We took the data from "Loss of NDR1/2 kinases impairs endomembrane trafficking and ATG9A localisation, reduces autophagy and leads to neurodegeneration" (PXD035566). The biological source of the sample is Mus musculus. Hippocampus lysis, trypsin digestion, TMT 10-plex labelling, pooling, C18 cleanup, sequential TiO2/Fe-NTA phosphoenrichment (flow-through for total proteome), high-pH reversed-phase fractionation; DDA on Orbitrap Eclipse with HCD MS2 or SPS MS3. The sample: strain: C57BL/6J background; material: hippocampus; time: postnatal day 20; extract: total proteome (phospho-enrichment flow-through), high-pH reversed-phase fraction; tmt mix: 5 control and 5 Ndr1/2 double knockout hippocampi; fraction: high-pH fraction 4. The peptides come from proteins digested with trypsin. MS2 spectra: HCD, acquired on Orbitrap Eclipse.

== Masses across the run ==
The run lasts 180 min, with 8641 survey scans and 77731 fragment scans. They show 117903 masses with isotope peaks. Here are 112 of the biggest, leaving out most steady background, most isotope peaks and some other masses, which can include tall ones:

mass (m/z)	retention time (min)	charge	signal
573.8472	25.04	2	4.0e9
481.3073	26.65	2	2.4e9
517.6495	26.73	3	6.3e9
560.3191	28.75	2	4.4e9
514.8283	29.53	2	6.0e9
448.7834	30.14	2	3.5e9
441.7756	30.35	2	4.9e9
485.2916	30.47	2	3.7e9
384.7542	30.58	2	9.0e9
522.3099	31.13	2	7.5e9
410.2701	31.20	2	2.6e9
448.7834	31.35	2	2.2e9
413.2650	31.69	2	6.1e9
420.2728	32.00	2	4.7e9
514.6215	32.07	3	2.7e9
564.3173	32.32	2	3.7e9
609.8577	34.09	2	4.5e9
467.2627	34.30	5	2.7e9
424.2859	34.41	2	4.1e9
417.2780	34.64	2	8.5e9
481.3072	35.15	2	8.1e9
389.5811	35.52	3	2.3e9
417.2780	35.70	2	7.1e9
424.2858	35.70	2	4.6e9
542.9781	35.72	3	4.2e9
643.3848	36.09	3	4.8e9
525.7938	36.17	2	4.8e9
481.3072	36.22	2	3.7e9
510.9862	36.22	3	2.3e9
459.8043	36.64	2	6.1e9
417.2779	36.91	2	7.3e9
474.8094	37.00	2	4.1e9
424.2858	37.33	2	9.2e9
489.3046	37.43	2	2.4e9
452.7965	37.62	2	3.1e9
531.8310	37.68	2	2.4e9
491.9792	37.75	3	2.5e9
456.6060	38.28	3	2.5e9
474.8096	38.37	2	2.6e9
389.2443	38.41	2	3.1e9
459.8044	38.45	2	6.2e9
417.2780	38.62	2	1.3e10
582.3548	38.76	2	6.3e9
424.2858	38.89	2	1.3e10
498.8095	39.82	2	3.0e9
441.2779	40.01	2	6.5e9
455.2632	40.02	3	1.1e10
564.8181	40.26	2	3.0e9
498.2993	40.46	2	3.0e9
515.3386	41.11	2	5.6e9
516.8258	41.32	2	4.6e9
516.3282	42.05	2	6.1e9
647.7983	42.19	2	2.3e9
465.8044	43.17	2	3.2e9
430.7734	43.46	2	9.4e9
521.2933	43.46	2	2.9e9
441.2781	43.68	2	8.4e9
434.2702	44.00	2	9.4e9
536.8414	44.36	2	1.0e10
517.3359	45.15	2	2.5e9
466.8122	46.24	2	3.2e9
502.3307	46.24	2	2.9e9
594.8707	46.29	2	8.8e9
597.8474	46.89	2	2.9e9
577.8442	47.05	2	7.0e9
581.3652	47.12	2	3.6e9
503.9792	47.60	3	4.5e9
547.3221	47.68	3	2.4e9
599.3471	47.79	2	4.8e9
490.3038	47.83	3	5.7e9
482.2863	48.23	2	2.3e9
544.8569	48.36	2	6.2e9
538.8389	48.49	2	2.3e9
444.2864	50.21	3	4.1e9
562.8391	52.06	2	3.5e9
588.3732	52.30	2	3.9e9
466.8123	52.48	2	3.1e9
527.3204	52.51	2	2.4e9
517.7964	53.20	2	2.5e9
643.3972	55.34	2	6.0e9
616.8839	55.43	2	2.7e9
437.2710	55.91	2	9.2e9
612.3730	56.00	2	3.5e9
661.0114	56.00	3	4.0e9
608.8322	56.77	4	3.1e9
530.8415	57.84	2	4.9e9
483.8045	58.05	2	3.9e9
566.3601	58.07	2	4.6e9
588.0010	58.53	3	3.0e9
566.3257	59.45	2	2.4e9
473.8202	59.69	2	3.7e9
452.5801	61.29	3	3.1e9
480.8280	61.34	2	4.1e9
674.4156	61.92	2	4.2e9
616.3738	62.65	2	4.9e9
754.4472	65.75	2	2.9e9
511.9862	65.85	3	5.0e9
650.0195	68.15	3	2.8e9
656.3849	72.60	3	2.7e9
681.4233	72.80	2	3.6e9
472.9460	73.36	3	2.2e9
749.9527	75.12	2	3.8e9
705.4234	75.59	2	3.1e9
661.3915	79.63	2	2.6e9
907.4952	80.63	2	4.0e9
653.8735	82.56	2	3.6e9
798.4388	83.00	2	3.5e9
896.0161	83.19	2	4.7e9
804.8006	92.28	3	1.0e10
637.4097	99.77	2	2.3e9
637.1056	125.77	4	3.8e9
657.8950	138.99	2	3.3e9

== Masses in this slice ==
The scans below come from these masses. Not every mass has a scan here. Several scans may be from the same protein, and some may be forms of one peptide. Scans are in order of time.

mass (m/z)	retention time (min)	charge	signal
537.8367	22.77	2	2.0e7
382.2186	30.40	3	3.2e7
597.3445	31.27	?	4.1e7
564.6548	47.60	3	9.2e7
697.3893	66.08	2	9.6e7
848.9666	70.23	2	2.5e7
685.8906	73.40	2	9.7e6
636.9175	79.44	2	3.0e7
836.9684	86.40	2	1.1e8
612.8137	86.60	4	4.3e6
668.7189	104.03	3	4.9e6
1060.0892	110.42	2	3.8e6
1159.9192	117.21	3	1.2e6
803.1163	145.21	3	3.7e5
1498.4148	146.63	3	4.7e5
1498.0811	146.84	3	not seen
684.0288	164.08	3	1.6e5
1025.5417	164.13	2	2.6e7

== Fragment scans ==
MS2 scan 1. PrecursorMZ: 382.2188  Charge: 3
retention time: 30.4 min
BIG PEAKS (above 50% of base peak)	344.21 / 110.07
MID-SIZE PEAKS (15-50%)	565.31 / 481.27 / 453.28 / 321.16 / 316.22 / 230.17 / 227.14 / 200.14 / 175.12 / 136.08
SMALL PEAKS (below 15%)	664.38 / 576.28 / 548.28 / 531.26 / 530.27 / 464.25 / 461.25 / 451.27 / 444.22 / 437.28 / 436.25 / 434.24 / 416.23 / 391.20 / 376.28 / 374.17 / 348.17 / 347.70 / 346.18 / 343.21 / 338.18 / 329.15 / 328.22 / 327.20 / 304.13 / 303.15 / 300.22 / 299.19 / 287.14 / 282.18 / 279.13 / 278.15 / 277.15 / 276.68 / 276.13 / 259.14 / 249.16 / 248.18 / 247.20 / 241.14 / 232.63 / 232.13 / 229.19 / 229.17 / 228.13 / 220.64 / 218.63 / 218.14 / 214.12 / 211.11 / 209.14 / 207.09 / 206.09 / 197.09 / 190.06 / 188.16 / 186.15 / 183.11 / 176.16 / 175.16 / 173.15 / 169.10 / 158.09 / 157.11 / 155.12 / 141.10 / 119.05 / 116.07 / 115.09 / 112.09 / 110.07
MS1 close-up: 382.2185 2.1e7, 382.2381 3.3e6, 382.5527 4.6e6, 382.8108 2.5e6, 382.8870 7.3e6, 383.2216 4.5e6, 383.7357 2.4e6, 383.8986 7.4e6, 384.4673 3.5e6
Proposed peptide: [TMT6plex]-NHVNLYR [99%]
Protein: Phospholipid-transporting ATPase IA (Atp8a1, P70704)
Ion assignments:
H immonium 110.07
R-NH3 immonium 112.09
Y immonium 136.08
y1-H2O+ 157.11
y1-NH3+ 158.09
y1+ 175.12
int. NL-CO 200.14
int. VN 214.12
int. NL 228.13
tag ion 230.17
b2-H2O++ 232.13
b2-NH3++ 232.63
b2++ 241.14
int. LY-CO 249.16
int. LY 277.15
a1+ 316.22
y2-NH3+ 321.16
int. VNL 327.20
y2+ 338.18
b1+ 344.21
b4++ 347.70
int. NLY 391.20
y3-NH3+ 434.24
y3+ 451.27
a2+ 453.28
b2-NH3+ 464.25
b2+ 481.27
y4-NH3+ 548.28
y4+ 565.31
y5+ 664.38

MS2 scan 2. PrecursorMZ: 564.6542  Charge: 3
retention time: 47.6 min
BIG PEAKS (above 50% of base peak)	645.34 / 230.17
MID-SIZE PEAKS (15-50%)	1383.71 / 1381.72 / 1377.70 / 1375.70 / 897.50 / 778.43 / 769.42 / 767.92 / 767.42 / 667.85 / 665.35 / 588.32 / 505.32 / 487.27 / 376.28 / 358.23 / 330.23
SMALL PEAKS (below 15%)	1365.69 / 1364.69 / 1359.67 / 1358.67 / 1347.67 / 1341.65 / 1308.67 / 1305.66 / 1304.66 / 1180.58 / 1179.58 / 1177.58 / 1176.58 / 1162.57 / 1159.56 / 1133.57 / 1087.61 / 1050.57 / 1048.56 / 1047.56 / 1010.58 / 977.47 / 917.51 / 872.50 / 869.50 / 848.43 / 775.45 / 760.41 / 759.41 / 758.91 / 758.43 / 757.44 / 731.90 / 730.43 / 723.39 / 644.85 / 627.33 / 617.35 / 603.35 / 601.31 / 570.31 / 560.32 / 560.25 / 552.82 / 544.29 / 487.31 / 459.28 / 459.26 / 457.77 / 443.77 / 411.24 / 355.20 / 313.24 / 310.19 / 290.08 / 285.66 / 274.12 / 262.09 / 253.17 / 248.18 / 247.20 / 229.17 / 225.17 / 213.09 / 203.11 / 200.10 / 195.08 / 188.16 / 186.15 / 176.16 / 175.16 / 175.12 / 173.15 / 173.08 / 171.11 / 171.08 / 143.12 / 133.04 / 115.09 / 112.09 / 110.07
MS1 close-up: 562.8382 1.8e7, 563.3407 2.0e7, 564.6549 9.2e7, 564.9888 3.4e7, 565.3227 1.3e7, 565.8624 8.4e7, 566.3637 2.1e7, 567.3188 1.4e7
Proposed peptide: [TMT6plex]-QETGLRLC[Carbamidomethyl]EK[TMT6plex] [99%]
Protein: Actin-related protein 2/3 complex subunit 3 (Arpc3, Q9JM76)
Ion assignments:
R-NH3 immonium 112.09
C(cam) immonium 133.04
tag ion 230.17
y2++ 253.17
a1+ 330.23
b1+ 358.23
y1+ 376.28
b6++ 457.77
y5-NH3++ 459.26
a2+ 459.28
b2+ 487.27
y2-H2O+ 487.31
y2+ 505.32
y7++ 552.82
a3+ 560.32
b3-H2O+ 570.31
b3+ 588.32
y8++ 603.35
a4+ 617.35
b4-H2O+ 627.33
b4+ 645.34
y3+ 665.35
a5+ 730.43
b5+ 758.43
y4+ 778.43
b6-NH3+ 897.50
y5-NH3+ 917.51
b7-NH3+ 1010.58
y7-NH3+ 1087.61

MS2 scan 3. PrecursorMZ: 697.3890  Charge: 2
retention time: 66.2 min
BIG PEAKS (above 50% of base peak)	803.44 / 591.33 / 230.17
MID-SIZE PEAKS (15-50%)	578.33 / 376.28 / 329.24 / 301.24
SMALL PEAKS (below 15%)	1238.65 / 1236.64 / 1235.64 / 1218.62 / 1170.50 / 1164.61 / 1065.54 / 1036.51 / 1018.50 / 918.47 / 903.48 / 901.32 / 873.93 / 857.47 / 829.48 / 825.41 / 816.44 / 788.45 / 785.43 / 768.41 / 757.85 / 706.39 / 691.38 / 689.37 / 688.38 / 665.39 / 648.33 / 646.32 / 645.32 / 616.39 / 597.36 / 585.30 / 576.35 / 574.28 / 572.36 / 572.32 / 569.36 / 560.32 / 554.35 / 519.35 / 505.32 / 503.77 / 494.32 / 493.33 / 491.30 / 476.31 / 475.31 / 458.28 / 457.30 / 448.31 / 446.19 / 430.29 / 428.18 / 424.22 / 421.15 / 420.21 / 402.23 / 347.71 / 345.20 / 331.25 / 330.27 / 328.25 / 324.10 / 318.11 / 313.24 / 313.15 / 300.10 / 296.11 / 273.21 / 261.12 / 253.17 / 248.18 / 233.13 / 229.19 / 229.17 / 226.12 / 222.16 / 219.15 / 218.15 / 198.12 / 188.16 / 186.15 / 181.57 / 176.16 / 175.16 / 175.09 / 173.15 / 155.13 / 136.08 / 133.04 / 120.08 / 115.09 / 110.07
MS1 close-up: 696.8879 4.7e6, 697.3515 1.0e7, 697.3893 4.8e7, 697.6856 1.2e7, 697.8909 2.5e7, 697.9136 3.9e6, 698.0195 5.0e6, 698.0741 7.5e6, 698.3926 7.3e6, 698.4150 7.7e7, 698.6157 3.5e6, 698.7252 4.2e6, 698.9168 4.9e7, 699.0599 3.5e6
Proposed peptide: [TMT6plex]-VFDPQSDK[TMT6plex] [99%]
Protein: Actin-related protein 2/3 complex subunit 3 (Arpc3, Q9JM76)
Ion assignments:
F immonium 120.08
int. PQ-CO 198.12
int. PQ 226.12
tag ion 230.17
a1+ 301.24
int. PQS 313.15
b1+ 329.24
y1+ 376.28
y5++ 402.23
int. DPQS 428.18
a2+ 448.31
b2+ 476.31
y2+ 491.30
y3-H2O+ 560.32
y3+ 578.33
b3+ 591.33
b4+ 688.38
y4-NH3+ 689.37
y4+ 706.39
y5-H2O+ 785.43
a5+ 788.45
y5+ 803.44
b5+ 816.44
b6+ 903.48
y6+ 918.47
b7+ 1018.50
y7+ 1065.54

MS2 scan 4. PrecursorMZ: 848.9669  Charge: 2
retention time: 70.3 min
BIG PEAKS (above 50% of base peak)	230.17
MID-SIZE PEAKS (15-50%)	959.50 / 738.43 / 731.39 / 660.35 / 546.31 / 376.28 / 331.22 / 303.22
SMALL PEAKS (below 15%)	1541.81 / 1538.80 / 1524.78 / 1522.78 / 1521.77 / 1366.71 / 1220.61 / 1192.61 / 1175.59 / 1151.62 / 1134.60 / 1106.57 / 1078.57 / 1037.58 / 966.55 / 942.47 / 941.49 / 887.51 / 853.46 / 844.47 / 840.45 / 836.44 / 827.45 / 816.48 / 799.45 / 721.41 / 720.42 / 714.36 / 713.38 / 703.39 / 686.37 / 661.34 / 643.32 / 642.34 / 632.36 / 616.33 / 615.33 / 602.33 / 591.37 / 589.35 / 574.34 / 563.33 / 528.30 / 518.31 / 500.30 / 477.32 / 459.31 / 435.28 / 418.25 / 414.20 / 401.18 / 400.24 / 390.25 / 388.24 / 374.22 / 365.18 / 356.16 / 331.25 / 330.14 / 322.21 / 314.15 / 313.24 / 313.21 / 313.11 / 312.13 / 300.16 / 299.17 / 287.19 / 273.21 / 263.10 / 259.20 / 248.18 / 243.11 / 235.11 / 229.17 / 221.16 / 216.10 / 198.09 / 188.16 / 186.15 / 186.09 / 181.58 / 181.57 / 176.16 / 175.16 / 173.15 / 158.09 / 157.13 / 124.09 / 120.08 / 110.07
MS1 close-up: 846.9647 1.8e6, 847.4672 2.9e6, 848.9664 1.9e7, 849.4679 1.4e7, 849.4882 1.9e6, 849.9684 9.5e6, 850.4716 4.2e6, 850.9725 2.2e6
Proposed peptide: [TMT6plex]-TSQNALDFNTK[TMT6plex] [99%]
Protein: Phospholipid-transporting ATPase IA (Atp8a1, P70704)
Ion assignments:
F immonium 120.08
int. NA-CO 158.09
int. NA 186.09
int. SQ-H2O 198.09
int. SQ 216.10
tag ion 230.17
int. DF-CO 235.11
int. QN 243.11
int. DF 263.10
int. NAL 299.17
int. ALD 300.16
a1+ 303.22
int. SQN-H2O 312.13
int. QNA 314.15
int. SQN 330.14
b1+ 331.22
y1+ 376.28
a2+ 390.25
b2-H2O+ 400.24
int. SQNA 401.18
int. NALD 414.20
b2+ 418.25
y2-H2O+ 459.31
y2+ 477.32
a3+ 518.31
b3-H2O+ 528.30
b3+ 546.31
y3-NH3+ 574.34
y3+ 591.37
a4+ 632.36
b4-H2O+ 642.34
b4-NH3+ 643.32
b4+ 660.35
a5+ 703.39
b5-H2O+ 713.38
b5-NH3+ 714.36
y4-H2O+ 720.42
y4-NH3+ 721.41
b5+ 731.39
y4+ 738.43
a6+ 816.48
b6-NH3+ 827.45
y5-NH3+ 836.44
precursor-NH3++ 840.45
b6+ 844.47
y5+ 853.46
b7-H2O+ 941.49
b7-NH3+ 942.47
b7+ 959.50
y6+ 966.55
y7+ 1037.58
a8+ 1078.57
b8+ 1106.57
y8-NH3+ 1134.60
y8+ 1151.62
a9+ 1192.61
b9+ 1220.61
y10+ 1366.71

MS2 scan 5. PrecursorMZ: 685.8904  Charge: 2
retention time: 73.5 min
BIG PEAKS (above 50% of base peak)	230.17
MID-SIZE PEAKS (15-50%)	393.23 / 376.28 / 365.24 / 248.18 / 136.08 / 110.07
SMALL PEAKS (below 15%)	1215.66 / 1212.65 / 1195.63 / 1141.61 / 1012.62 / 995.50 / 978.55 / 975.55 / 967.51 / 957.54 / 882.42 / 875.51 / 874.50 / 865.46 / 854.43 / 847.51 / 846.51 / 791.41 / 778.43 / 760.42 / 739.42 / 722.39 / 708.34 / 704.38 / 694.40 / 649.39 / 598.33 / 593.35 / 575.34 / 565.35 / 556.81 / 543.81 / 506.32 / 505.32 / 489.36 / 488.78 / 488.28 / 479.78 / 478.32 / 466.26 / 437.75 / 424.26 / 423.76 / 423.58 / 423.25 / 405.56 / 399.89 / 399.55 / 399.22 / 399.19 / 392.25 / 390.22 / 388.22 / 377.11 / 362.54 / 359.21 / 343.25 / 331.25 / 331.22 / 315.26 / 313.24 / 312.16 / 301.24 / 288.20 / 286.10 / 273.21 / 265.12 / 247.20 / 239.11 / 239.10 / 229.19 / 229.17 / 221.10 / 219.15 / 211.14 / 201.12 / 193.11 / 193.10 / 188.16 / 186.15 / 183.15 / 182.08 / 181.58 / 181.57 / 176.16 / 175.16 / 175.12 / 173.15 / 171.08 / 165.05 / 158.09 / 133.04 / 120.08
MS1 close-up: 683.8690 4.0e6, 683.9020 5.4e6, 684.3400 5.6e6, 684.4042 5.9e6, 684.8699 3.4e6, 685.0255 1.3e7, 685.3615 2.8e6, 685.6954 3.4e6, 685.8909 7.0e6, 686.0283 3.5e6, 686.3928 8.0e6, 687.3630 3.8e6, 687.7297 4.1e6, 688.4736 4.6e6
Proposed peptide: [TMT6plex]-YISEC[Carbamidomethyl]LK[TMT6plex] [99%]
Protein: Actin-related protein 2/3 complex subunit 3 (Arpc3, Q9JM76)
Ion assignments:
C(cam) immonium 133.04
Y immonium 136.08
tag ion 230.17
a1+ 365.24
y1+ 376.28
int. SEC[Carbamidomethyl] 377.11
b1+ 393.23
a2+ 478.32
y2+ 489.36
b2+ 506.32
a3+ 565.35
b3-H2O+ 575.34
b3+ 593.35
y3+ 649.39
a4+ 694.40
b4-H2O+ 704.38
b4+ 722.39
y4-H2O+ 760.42
y4+ 778.43
a5+ 854.43
y5+ 865.46
b5+ 882.42
a6+ 967.51
y6+ 978.55
b6+ 995.50

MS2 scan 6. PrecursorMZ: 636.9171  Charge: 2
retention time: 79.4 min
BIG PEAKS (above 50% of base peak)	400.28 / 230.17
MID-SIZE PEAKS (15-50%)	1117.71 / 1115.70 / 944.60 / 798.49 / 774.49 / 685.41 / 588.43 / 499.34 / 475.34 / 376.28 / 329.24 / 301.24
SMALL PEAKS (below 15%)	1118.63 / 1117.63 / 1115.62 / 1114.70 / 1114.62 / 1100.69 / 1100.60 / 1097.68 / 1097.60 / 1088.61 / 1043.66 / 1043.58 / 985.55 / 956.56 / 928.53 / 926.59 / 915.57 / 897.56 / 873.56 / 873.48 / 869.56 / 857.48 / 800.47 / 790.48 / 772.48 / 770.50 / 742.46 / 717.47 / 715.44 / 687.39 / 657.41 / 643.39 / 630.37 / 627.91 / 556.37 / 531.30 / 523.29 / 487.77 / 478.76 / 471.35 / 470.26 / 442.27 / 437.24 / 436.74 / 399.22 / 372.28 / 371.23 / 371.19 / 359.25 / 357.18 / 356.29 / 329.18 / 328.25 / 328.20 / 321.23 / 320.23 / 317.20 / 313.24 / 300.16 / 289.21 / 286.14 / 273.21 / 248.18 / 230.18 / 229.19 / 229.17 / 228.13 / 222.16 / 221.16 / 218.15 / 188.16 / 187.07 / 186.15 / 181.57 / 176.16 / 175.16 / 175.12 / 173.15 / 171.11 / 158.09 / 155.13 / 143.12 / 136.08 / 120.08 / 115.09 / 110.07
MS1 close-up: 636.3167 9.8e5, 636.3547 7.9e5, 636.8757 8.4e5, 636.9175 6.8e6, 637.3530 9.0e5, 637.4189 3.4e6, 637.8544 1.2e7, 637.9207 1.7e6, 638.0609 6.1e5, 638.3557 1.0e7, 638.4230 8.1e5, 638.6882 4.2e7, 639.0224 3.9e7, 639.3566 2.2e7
Proposed peptide: [TMT6plex]-VAVGEIVK[TMT6plex] [99%]
Protein: Phospholipid-transporting ATPase IA (Atp8a1, P70704)
Ion assignments:
int. AV-CO 143.12
int. AV 171.11
int. GE 187.07
int. AVG 228.13
tag ion 230.17
int. VGE 286.14
int. GEI 300.16
a1+ 301.24
b1+ 329.24
int. AVGE 357.18
y1-NH3+ 359.25
a2+ 372.28
y1+ 376.28
int. VGEI 399.22
b2+ 400.28
a3+ 471.35
y2+ 475.34
b3+ 499.34
b4+ 556.37
y3+ 588.43
precursor-H2O++ 627.91
a5+ 657.41
b5+ 685.41
y4+ 717.47
a6+ 770.50
y5+ 774.49
b6+ 798.49
a7+ 869.56
y6+ 873.56
b7+ 897.56
y7-H2O+ 926.59
y7+ 944.60
Likely co-fragmented peptide: [TMT6plex]-SVDVGLQGLR/2 at m/z 636.88, with y1+ 175.12, b3+ 531.30, b4+ 630.37, y6+ 643.39, b5+ 687.39, y7+ 742.46, b6+ 800.47, y8+ 857.48, b7+ 928.53, y9+ 956.56, b8+ 985.55

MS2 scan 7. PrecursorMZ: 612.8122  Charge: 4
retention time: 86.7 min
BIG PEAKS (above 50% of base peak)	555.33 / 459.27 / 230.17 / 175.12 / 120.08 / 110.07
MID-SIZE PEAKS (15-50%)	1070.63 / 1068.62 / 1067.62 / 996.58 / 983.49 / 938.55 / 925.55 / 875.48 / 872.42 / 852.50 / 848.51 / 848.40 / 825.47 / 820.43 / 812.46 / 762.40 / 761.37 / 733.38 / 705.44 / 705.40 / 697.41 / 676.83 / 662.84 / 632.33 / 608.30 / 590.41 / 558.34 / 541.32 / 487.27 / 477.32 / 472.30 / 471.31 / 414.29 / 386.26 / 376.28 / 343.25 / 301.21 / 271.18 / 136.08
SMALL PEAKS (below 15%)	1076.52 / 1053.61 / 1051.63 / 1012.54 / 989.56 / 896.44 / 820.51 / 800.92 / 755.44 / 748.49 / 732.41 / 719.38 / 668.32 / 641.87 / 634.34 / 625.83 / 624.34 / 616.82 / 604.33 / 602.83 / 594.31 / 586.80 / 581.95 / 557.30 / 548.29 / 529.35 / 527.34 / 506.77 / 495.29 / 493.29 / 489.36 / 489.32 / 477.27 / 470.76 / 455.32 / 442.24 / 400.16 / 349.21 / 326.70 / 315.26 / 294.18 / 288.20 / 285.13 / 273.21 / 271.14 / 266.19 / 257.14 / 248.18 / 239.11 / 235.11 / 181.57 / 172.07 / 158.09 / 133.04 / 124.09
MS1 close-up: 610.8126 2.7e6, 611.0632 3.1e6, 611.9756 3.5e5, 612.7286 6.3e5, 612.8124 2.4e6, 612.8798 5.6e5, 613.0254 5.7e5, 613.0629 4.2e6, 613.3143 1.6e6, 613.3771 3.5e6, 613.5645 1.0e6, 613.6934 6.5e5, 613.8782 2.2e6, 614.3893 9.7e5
Proposed peptide: [TMT6plex]-IEC[Carbamidomethyl]ESPNRHLYDFVGNIR [99%]
Protein: Phospholipid-transporting ATPase IA (Atp8a1, P70704)
Ion assignments:
H immonium 110.07
F immonium 120.08
C(cam) immonium 133.04
Y immonium 136.08
y1-NH3+ 158.09
int. GN 172.07
y1+ 175.12
tag ion 230.17
int. VGN 271.14
y2-NH3+ 271.18
y2+ 288.20
a1+ 315.26
b1+ 343.25
y4-NH3+ 442.24
y4+ 459.27
b2+ 472.30
y5+ 558.34
b12+++ 581.95
a3+ 604.33
b8++ 608.30
b3+ 632.33
b9-NH3++ 668.32
b9++ 676.83
y6+ 705.40
b10++ 733.38
b4+ 761.37
y13++ 800.92
y7+ 820.43
b5+ 848.40
b12++ 872.42
y8+ 983.49

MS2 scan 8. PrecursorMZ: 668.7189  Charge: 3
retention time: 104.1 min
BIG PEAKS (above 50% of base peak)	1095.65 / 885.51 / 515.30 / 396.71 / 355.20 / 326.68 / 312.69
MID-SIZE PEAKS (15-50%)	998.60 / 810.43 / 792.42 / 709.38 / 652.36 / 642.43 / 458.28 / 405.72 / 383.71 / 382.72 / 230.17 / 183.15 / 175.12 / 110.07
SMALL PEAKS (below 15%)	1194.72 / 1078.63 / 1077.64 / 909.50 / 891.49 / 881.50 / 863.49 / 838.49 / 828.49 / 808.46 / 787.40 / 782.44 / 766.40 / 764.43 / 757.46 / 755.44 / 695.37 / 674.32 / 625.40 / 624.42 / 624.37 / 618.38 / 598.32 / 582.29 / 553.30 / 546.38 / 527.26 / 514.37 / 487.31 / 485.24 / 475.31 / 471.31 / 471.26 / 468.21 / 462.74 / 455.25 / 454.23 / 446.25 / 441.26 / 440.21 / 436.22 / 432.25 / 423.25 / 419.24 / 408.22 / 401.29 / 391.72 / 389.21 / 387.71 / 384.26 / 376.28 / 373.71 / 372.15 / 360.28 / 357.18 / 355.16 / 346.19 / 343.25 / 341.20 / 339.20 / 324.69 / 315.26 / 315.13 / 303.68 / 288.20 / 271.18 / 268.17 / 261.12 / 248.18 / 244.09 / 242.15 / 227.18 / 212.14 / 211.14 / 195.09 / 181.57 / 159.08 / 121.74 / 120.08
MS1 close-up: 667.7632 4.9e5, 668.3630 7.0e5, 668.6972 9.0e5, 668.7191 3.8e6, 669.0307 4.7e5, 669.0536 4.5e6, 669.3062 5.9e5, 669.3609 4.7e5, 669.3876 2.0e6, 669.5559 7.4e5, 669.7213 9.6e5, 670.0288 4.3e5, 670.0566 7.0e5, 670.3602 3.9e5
Proposed peptide: [TMT6plex]-LDGHGTVPLGADQILLR [99%]
Protein: Phospholipid-transporting ATPase IA (Atp8a1, P70704)
Ion assignments:
H immonium 110.07
int. GT 159.08
y1+ 175.12
int. PL-CO 183.15
int. GH 195.09
int. PL 211.14
int. IL 227.18
tag ion 230.17
int. QI 242.15
int. DQ 244.09
int. PLG 268.17
y2-NH3+ 271.18
y2+ 288.20
int. ADQ 315.13
a1+ 315.26
b4++ 326.68
int. PLGA 339.20
b1+ 343.25
b5-H2O++ 346.19
b5++ 355.20
int. DQI 357.18
int. GADQ 372.15
y3-NH3+ 384.26
b6-H2O++ 396.71
y3+ 401.29
b6++ 405.72
b7-H2O++ 446.25
int. PLGAD 454.23
b7++ 455.25
b2+ 458.28
a3+ 487.31
y4+ 514.37
b3+ 515.30
int. PLGADQ 582.29
a4+ 624.37
y5-NH3+ 625.40
y5+ 642.43
b4+ 652.36
b5+ 709.38
y6+ 757.46
a6+ 782.44
b6-H2O+ 792.42
b6+ 810.43
y7+ 828.49
a7+ 881.50
y8+ 885.51
b7-H2O+ 891.49
b7+ 909.50
y9+ 998.60
y10-H2O+ 1077.64
y10-NH3+ 1078.63
y10+ 1095.65
y11+ 1194.72

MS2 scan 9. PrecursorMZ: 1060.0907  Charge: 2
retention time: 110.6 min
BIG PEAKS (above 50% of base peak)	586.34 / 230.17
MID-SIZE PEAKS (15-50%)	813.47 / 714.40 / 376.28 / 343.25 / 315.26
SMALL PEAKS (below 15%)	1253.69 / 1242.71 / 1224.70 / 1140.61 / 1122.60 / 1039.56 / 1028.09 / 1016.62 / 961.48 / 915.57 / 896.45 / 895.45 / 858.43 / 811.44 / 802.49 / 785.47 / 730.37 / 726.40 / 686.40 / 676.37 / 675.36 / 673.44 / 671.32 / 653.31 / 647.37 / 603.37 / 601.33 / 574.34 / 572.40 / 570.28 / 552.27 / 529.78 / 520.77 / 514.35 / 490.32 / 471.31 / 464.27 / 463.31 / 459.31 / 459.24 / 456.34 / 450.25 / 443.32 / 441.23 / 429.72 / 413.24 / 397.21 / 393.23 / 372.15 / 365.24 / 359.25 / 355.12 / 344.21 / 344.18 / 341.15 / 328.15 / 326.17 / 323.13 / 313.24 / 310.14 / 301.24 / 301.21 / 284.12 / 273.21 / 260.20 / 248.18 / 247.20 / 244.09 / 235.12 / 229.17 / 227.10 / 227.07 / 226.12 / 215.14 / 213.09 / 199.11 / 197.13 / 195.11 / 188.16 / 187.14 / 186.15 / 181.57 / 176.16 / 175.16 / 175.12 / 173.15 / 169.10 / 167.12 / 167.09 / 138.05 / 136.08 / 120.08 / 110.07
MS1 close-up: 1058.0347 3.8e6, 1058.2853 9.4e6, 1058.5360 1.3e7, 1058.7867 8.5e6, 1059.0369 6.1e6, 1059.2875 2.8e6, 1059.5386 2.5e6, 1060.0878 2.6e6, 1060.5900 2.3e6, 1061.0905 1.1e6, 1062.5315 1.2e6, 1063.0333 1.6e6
Proposed peptide: [TMT6plex]-LQDQVPETIETLM[Oxidation]K[TMT6plex] [99%]
Protein: Phospholipid-transporting ATPase IA (Atp8a1, P70704)
Ion assignments:
tag ion 230.17
int. PET-H2O 310.14
a1+ 315.26
int. VPE 326.17
int. PET 328.15
b1+ 343.25
int. ETI 344.18
y1-NH3+ 359.25
int. QDQ 372.15
y1+ 376.28
int. PETI 441.23
a2+ 443.32
y2-CH4SO+ 459.31
b2+ 471.31
int. PETIE 570.28
y3-CH4SO+ 572.40
b3+ 586.34
int. PETIET 671.32
y4-CH4SO+ 673.44
a4+ 686.40
b4+ 714.40
a5+ 785.47
y5-CH4SO+ 802.49
b5+ 813.47
y6-CH4SO+ 915.57
y7-CH4SO+ 1016.62
precursor-CH4SO++ 1028.09
b7+ 1039.56
b8-H2O+ 1122.60
b8+ 1140.61
y9-CH4SO+ 1242.71
b9+ 1253.69

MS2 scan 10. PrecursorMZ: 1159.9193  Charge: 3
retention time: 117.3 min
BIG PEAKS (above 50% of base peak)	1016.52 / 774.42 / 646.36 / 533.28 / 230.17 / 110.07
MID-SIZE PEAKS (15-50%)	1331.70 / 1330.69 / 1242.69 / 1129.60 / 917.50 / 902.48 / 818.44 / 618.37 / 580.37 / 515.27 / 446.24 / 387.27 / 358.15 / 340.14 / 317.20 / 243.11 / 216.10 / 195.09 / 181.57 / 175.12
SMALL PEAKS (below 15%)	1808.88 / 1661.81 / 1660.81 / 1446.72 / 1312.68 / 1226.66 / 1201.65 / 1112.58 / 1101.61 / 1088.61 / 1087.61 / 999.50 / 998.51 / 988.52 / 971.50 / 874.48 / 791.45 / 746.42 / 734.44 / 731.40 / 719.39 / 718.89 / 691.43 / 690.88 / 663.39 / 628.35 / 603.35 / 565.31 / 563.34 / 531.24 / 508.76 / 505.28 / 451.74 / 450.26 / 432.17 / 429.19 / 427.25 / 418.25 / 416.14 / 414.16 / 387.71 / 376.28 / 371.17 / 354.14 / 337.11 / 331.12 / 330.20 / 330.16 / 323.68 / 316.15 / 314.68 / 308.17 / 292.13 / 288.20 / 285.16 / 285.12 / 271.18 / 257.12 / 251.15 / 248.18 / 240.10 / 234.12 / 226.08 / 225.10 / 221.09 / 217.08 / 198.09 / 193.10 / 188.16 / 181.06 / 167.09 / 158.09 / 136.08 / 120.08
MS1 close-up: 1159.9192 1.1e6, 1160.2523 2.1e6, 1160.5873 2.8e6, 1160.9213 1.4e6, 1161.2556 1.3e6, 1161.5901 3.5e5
Proposed peptide: [TMT6plex]-SESLQQNLLHGYAFSQDENGIVSQSEVIR [99%]
Protein: Phospholipid-transporting ATPase IA (Atp8a1, P70704)
Ion assignments:
H immonium 110.07
F immonium 120.08
Y immonium 136.08
y1-NH3+ 158.09
int. HG-CO 167.09
y1+ 175.12
int. GY-CO 193.10
int. HG 195.09
int. SQ-H2O 198.09
int. SQ 216.10
int. ES 217.08
int. GY 221.09
tag ion 230.17
int. QN 243.11
int. LH 251.15
int. QQ 257.12
y2-NH3+ 271.18
int. NGI 285.16
y2+ 288.20
int. GYA 292.13
int. LHG 308.17
int. SEV 316.15
b1+ 317.20
int. SQD 331.12
int. HGY 358.15
int. QQN 371.17
y3+ 387.27
int. DENG 416.14
a2+ 418.25
int. HGYA 429.19
int. SQSE 432.17
b2+ 446.24
y8-H2O++ 450.26
a3+ 505.28
b3-H2O+ 515.27
b3+ 533.28
y5+ 603.35
a4+ 618.37
b4-H2O+ 628.35
b4+ 646.36
b11++ 718.89
b11++ isotope 719.39
y6+ 731.40
a5+ 746.42
b5+ 774.42
y7+ 818.44
a6+ 874.48
b6+ 902.48
y8+ 917.50
a7+ 988.52
b7-H2O+ 998.51
b7-NH3+ 999.50
b7+ 1016.52
y10+ 1087.61
y10+ isotope 1088.61
a8+ 1101.61
b8-NH3+ 1112.58
b8+ 1129.60
y11+ 1201.65
b9+ 1242.69
y12-H2O+ 1312.68
y12+ 1330.69
y12+ isotope 1331.70
y15+ 1660.81
y15+ isotope 1661.81

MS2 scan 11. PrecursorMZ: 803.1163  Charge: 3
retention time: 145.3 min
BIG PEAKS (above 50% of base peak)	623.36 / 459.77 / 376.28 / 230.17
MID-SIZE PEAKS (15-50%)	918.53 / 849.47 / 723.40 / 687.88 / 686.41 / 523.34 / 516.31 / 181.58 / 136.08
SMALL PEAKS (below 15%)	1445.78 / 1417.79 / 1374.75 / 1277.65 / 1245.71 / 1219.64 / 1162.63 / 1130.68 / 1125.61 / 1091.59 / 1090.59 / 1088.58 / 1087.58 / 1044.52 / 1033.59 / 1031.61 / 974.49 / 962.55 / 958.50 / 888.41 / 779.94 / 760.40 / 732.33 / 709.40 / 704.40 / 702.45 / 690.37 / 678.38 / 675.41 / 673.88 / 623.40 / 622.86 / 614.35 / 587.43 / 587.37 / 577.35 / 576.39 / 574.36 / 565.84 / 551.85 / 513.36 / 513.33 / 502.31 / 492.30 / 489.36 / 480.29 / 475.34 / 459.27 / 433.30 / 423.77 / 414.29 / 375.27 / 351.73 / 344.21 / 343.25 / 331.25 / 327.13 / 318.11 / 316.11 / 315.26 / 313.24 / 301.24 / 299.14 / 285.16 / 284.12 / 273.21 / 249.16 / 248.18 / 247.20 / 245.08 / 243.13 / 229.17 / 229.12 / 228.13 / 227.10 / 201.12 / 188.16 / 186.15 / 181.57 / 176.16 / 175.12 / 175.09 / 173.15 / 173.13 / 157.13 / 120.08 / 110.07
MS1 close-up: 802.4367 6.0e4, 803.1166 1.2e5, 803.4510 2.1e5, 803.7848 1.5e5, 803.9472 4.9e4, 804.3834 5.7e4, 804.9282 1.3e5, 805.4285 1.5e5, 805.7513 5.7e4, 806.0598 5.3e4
Proposed peptide: [TMT6plex]-K[TMT6plex]DTDIVDEAIYYFK[TMT6plex] [99%]
Protein: Actin-related protein 2/3 complex subunit 3 (Arpc3, Q9JM76)
Ion assignments:
F immonium 120.08
Y immonium 136.08
int. DI-CO 201.12
int. DI 229.12
tag ion 230.17
int. DE 245.08
int. YY-CO 299.14
int. DEA 316.11
int. YY 327.13
b2++ 351.73
y1+ 376.28
b4++ 459.77
b5++ 516.31
y2+ 523.34
b6++ 565.84
b1+ 587.43
b7-H2O++ 614.35
b7++ 623.36
y3+ 686.41
b8++ 687.88
b2+ 702.45
b9++ 723.40
b10++ 779.94
y4+ 849.47
b4+ 918.53
y5+ 962.55
b5+ 1031.61
y6+ 1033.59
b6+ 1130.68
y7+ 1162.63
b7+ 1245.71
y8+ 1277.65
b8+ 1374.75
a9+ 1417.79
b9+ 1445.78

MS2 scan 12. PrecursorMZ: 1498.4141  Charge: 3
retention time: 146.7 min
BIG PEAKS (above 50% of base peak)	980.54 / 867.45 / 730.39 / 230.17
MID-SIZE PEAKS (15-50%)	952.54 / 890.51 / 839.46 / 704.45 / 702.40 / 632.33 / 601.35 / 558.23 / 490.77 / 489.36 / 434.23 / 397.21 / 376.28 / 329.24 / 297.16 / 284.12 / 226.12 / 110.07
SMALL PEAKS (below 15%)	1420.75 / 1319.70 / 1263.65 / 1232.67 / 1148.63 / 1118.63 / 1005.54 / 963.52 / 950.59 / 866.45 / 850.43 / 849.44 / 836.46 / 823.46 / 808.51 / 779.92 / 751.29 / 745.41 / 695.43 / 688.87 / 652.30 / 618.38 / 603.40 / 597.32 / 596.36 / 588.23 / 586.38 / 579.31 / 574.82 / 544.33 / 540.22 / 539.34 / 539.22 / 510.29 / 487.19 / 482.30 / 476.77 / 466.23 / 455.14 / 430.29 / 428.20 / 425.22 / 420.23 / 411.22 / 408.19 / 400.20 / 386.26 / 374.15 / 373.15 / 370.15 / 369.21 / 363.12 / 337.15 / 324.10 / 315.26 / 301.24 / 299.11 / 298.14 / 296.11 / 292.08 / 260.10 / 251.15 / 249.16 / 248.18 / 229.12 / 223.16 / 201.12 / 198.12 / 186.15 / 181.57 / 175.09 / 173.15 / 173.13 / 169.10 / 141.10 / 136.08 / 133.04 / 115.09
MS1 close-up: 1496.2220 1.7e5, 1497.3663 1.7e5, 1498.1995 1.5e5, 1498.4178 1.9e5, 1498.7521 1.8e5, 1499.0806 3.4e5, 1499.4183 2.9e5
Proposed peptide: [TMT6plex]-VTNGEHLPADLLSLSSSEPQAMC[Carbamidomethyl]YIETSNLDGETNLK[TMT6plex] selected as M+1 [99%]
Protein: Phospholipid-transporting ATPase IA (Atp8a1, P70704)
Ion assignments:
H immonium 110.07
C(cam) immonium 133.04
Y immonium 136.08
int. PA-CO 141.10
int. PA 169.10
int. LS-CO 173.13
int. PQ-CO 198.12
int. LS 201.12
int. HL-CO 223.16
int. PQ 226.12
int. DL 229.12
tag ion 230.17
int. HL 251.15
int. PAD 284.12
int. MC[Carbamidomethyl] 292.08
int. C[Carbamidomethyl]Y-CO 296.11
int. PQA 297.16
a1+ 301.24
int. C[Carbamidomethyl]Y 324.10
b1+ 329.24
int. AMC[Carbamidomethyl] 363.12
y1+ 376.28
int. LPAD 397.21
b6-H2O++ 425.22
int. PQAM 428.20
b2+ 430.29
b6++ 434.23
int. MC[Carbamidomethyl]Y 455.14
y2+ 489.36
b7++ 490.77
int. PADLL 510.29
b3+ 544.33
b9++ 574.82
y3-NH3+ 586.38
int. PQAMC[Carbamidomethyl] 588.23
int. PADLLS 597.32
b4+ 601.35
y3+ 603.40
b10++ 632.33
b11++ 688.87
a5+ 702.40
y4+ 704.45
b5+ 730.39
b12++ 745.41
int. PQAMC[Carbamidomethyl]Y 751.29
b13-H2O++ 779.92
b14-H2O++ 836.46
a6+ 839.46
b6-H2O+ 849.44
b6-NH3+ 850.43
b6+ 867.45
y6+ 890.51
a7+ 952.54
b7-NH3+ 963.52
b7+ 980.54
y7+ 1005.54
y8+ 1118.63
b9+ 1148.63
y9+ 1232.67
b10+ 1263.65
y10+ 1319.70
y11+ 1420.75

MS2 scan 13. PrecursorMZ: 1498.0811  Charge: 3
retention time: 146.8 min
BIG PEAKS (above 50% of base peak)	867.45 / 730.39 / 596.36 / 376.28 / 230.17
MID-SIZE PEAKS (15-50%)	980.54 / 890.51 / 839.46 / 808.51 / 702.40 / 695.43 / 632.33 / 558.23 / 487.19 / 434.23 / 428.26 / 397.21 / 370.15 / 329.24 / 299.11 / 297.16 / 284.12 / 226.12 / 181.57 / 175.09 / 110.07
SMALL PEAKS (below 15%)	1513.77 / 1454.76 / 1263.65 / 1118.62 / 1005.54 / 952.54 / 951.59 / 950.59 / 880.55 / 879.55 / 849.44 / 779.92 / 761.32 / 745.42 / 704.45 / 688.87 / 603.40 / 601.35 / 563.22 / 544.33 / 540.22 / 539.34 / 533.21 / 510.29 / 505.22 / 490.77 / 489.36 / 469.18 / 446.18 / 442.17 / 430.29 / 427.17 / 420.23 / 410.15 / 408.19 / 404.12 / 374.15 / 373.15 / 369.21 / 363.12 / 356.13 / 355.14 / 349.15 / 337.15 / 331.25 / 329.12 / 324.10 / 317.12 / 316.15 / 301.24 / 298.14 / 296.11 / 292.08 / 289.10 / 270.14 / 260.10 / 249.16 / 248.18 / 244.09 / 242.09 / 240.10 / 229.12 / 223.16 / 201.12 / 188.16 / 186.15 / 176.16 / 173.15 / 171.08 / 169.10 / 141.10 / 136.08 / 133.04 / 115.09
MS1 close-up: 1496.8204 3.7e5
Proposed peptide: [TMT6plex]-VTNGEHLPADLLSLSSSEPQAMC[Carbamidomethyl]YIETSNLDGETNLK[TMT6plex] [90%]
Protein: Phospholipid-transporting ATPase IA (Atp8a1, P70704)
Ion assignments:
H immonium 110.07
C(cam) immonium 133.04
Y immonium 136.08
tag ion 230.17
int. PAD 284.12
int. PQA 297.16
a1+ 301.24
b1+ 329.24
int. AMC[Carbamidomethyl] 363.12
y1+ 376.28
int. LPAD 397.21
b2+ 430.29
b6++ 434.23
y2+ 489.36
b7++ 490.77
int. PADLL 510.29
b3+ 544.33
b4+ 601.35
y3+ 603.40
b10++ 632.33
b11++ 688.87
a5+ 702.40
y4+ 704.45
b5+ 730.39
b12++ 745.42
b13-H2O++ 779.92
a6+ 839.46
b6-H2O+ 849.44
b6+ 867.45
y6+ 890.51
a7+ 952.54
b7+ 980.54
y7+ 1005.54
y8+ 1118.62
b10+ 1263.65

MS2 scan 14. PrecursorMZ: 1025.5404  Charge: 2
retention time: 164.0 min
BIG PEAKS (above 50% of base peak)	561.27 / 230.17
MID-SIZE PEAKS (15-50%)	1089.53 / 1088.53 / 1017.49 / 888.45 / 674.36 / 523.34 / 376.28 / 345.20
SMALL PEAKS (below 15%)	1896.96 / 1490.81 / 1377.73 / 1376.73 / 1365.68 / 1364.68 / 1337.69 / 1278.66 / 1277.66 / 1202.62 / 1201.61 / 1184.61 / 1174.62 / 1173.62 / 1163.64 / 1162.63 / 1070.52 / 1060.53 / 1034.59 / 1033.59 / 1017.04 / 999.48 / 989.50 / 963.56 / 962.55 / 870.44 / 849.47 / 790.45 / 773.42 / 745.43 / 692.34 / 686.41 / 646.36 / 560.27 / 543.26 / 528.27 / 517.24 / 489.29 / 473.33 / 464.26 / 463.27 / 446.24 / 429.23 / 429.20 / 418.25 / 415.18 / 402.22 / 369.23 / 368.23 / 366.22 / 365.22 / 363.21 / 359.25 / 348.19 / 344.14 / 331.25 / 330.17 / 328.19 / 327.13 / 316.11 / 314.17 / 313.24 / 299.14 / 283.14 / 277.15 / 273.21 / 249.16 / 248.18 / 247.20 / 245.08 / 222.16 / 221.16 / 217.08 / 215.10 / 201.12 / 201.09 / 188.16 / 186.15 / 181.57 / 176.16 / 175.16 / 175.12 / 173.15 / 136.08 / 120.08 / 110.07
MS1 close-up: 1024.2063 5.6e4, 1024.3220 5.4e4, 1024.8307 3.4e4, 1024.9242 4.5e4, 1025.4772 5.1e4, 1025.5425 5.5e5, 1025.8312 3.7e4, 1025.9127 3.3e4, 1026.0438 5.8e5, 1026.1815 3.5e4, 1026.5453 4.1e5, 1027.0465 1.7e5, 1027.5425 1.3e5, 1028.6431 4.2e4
Relative to scan 11, this peptide measures about 357.26 Da lighter. Shared peaks include that scan's y1+, y2+, y3+, y4+, y5+, y6+, y7+ and y8+. Shifted by that mass: that scan's b2+ to 345.20 (b1+ here), b4+ to 561.27 (b3+ here), b5+ to 674.36 (b4+ here), b6+ to 773.42 (b5+ here), b7+ to 888.45 (b6+ here).
Proposed peptide: [TMT6plex]-DTDIVDEAIYYFK[TMT6plex] [99%]
Protein: Actin-related protein 2/3 complex subunit 3 (Arpc3, Q9JM76)
Ion assignments:
F immonium 120.08
Y immonium 136.08
int. EA 201.09
int. VD 215.10
int. TD 217.08
tag ion 230.17
int. DE 245.08
int. IY-CO 249.16
int. IY 277.15
int. YY-CO 299.14
int. EAI 314.17
int. DEA 316.11
int. YY 327.13
int. DIV 328.19
int. TDI 330.17
int. VDE 344.14
b1+ 345.20
int. AIY 348.19
y1-NH3+ 359.25
y1+ 376.28
int. VDEA 415.18
a2+ 418.25
int. DEAI 429.20
int. TDIV 429.23
b2+ 446.24
y2+ 523.34
b3-H2O+ 543.26
b3+ 561.27
a4+ 646.36
b4+ 674.36
y3+ 686.41
a5+ 745.43
b5+ 773.42
y4+ 849.47
b6-H2O+ 870.44
b6+ 888.45
y5+ 962.55
a7+ 989.50
b7-H2O+ 999.48
b7+ 1017.49
y6+ 1033.59
a8+ 1060.53
b8-H2O+ 1070.52
b8+ 1088.53
b8+ isotope 1089.53
y7+ 1162.63
a9+ 1173.62
a9+ isotope 1174.62
b9+ 1201.61
b9+ isotope 1202.62
y8+ 1277.66
b10+ 1364.68
y9+ 1376.73

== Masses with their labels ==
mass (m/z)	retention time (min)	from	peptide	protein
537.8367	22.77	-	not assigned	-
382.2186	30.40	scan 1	[TMT6plex]-NHVNLYR	Atp8a1
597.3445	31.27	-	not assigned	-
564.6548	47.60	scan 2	[TMT6plex]-QETGLRLC[Carbamidomethyl]EK[TMT6plex]	Arpc3
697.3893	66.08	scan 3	[TMT6plex]-VFDPQSDK[TMT6plex]	Arpc3
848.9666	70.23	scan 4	[TMT6plex]-TSQNALDFNTK[TMT6plex]	Atp8a1
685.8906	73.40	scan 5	[TMT6plex]-YISEC[Carbamidomethyl]LK[TMT6plex]	Arpc3
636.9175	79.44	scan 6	[TMT6plex]-VAVGEIVK[TMT6plex]	Atp8a1
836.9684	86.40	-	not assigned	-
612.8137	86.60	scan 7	[TMT6plex]-IEC[Carbamidomethyl]ESPNRHLYDFVGNIR	Atp8a1
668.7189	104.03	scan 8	[TMT6plex]-LDGHGTVPLGADQILLR	Atp8a1
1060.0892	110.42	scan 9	[TMT6plex]-LQDQVPETIETLM[Oxidation]K[TMT6plex]	Atp8a1
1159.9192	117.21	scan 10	[TMT6plex]-SESLQQNLLHGYAFSQDENGIVSQSEVIR	Atp8a1
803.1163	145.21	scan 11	[TMT6plex]-K[TMT6plex]DTDIVDEAIYYFK[TMT6plex]	Arpc3
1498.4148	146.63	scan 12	[TMT6plex]-VTNGEHLPADLLSLSSSEPQAMC[Carbamidomethyl]YIETSNLDGETNLK[TMT6plex] selected as M+1	Atp8a1
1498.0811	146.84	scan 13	[TMT6plex]-VTNGEHLPADLLSLSSSEPQAMC[Carbamidomethyl]YIETSNLDGETNLK[TMT6plex]	Atp8a1
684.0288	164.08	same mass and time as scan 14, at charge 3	[TMT6plex]-DTDIVDEAIYYFK[TMT6plex]	Arpc3
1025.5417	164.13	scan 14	[TMT6plex]-DTDIVDEAIYYFK[TMT6plex]	Arpc3

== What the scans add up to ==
- Scans 1, 4, 6, 7, 8, 9, 10, 12 and 13: 8 peptides of Phospholipid-transporting ATPase IA (Atp8a1, P70704). These scans cover residues 151-195, 219-253, 663-676, 929-939 and 1117-1152 of its 1164 residues.
- Scans 2, 3, 5, 11 and 14: 5 peptides of Actin-related protein 2/3 complex subunit 3 (Arpc3, Q9JM76). These scans cover residues 37-50, 74-80 and 138-155 of its 178 residues.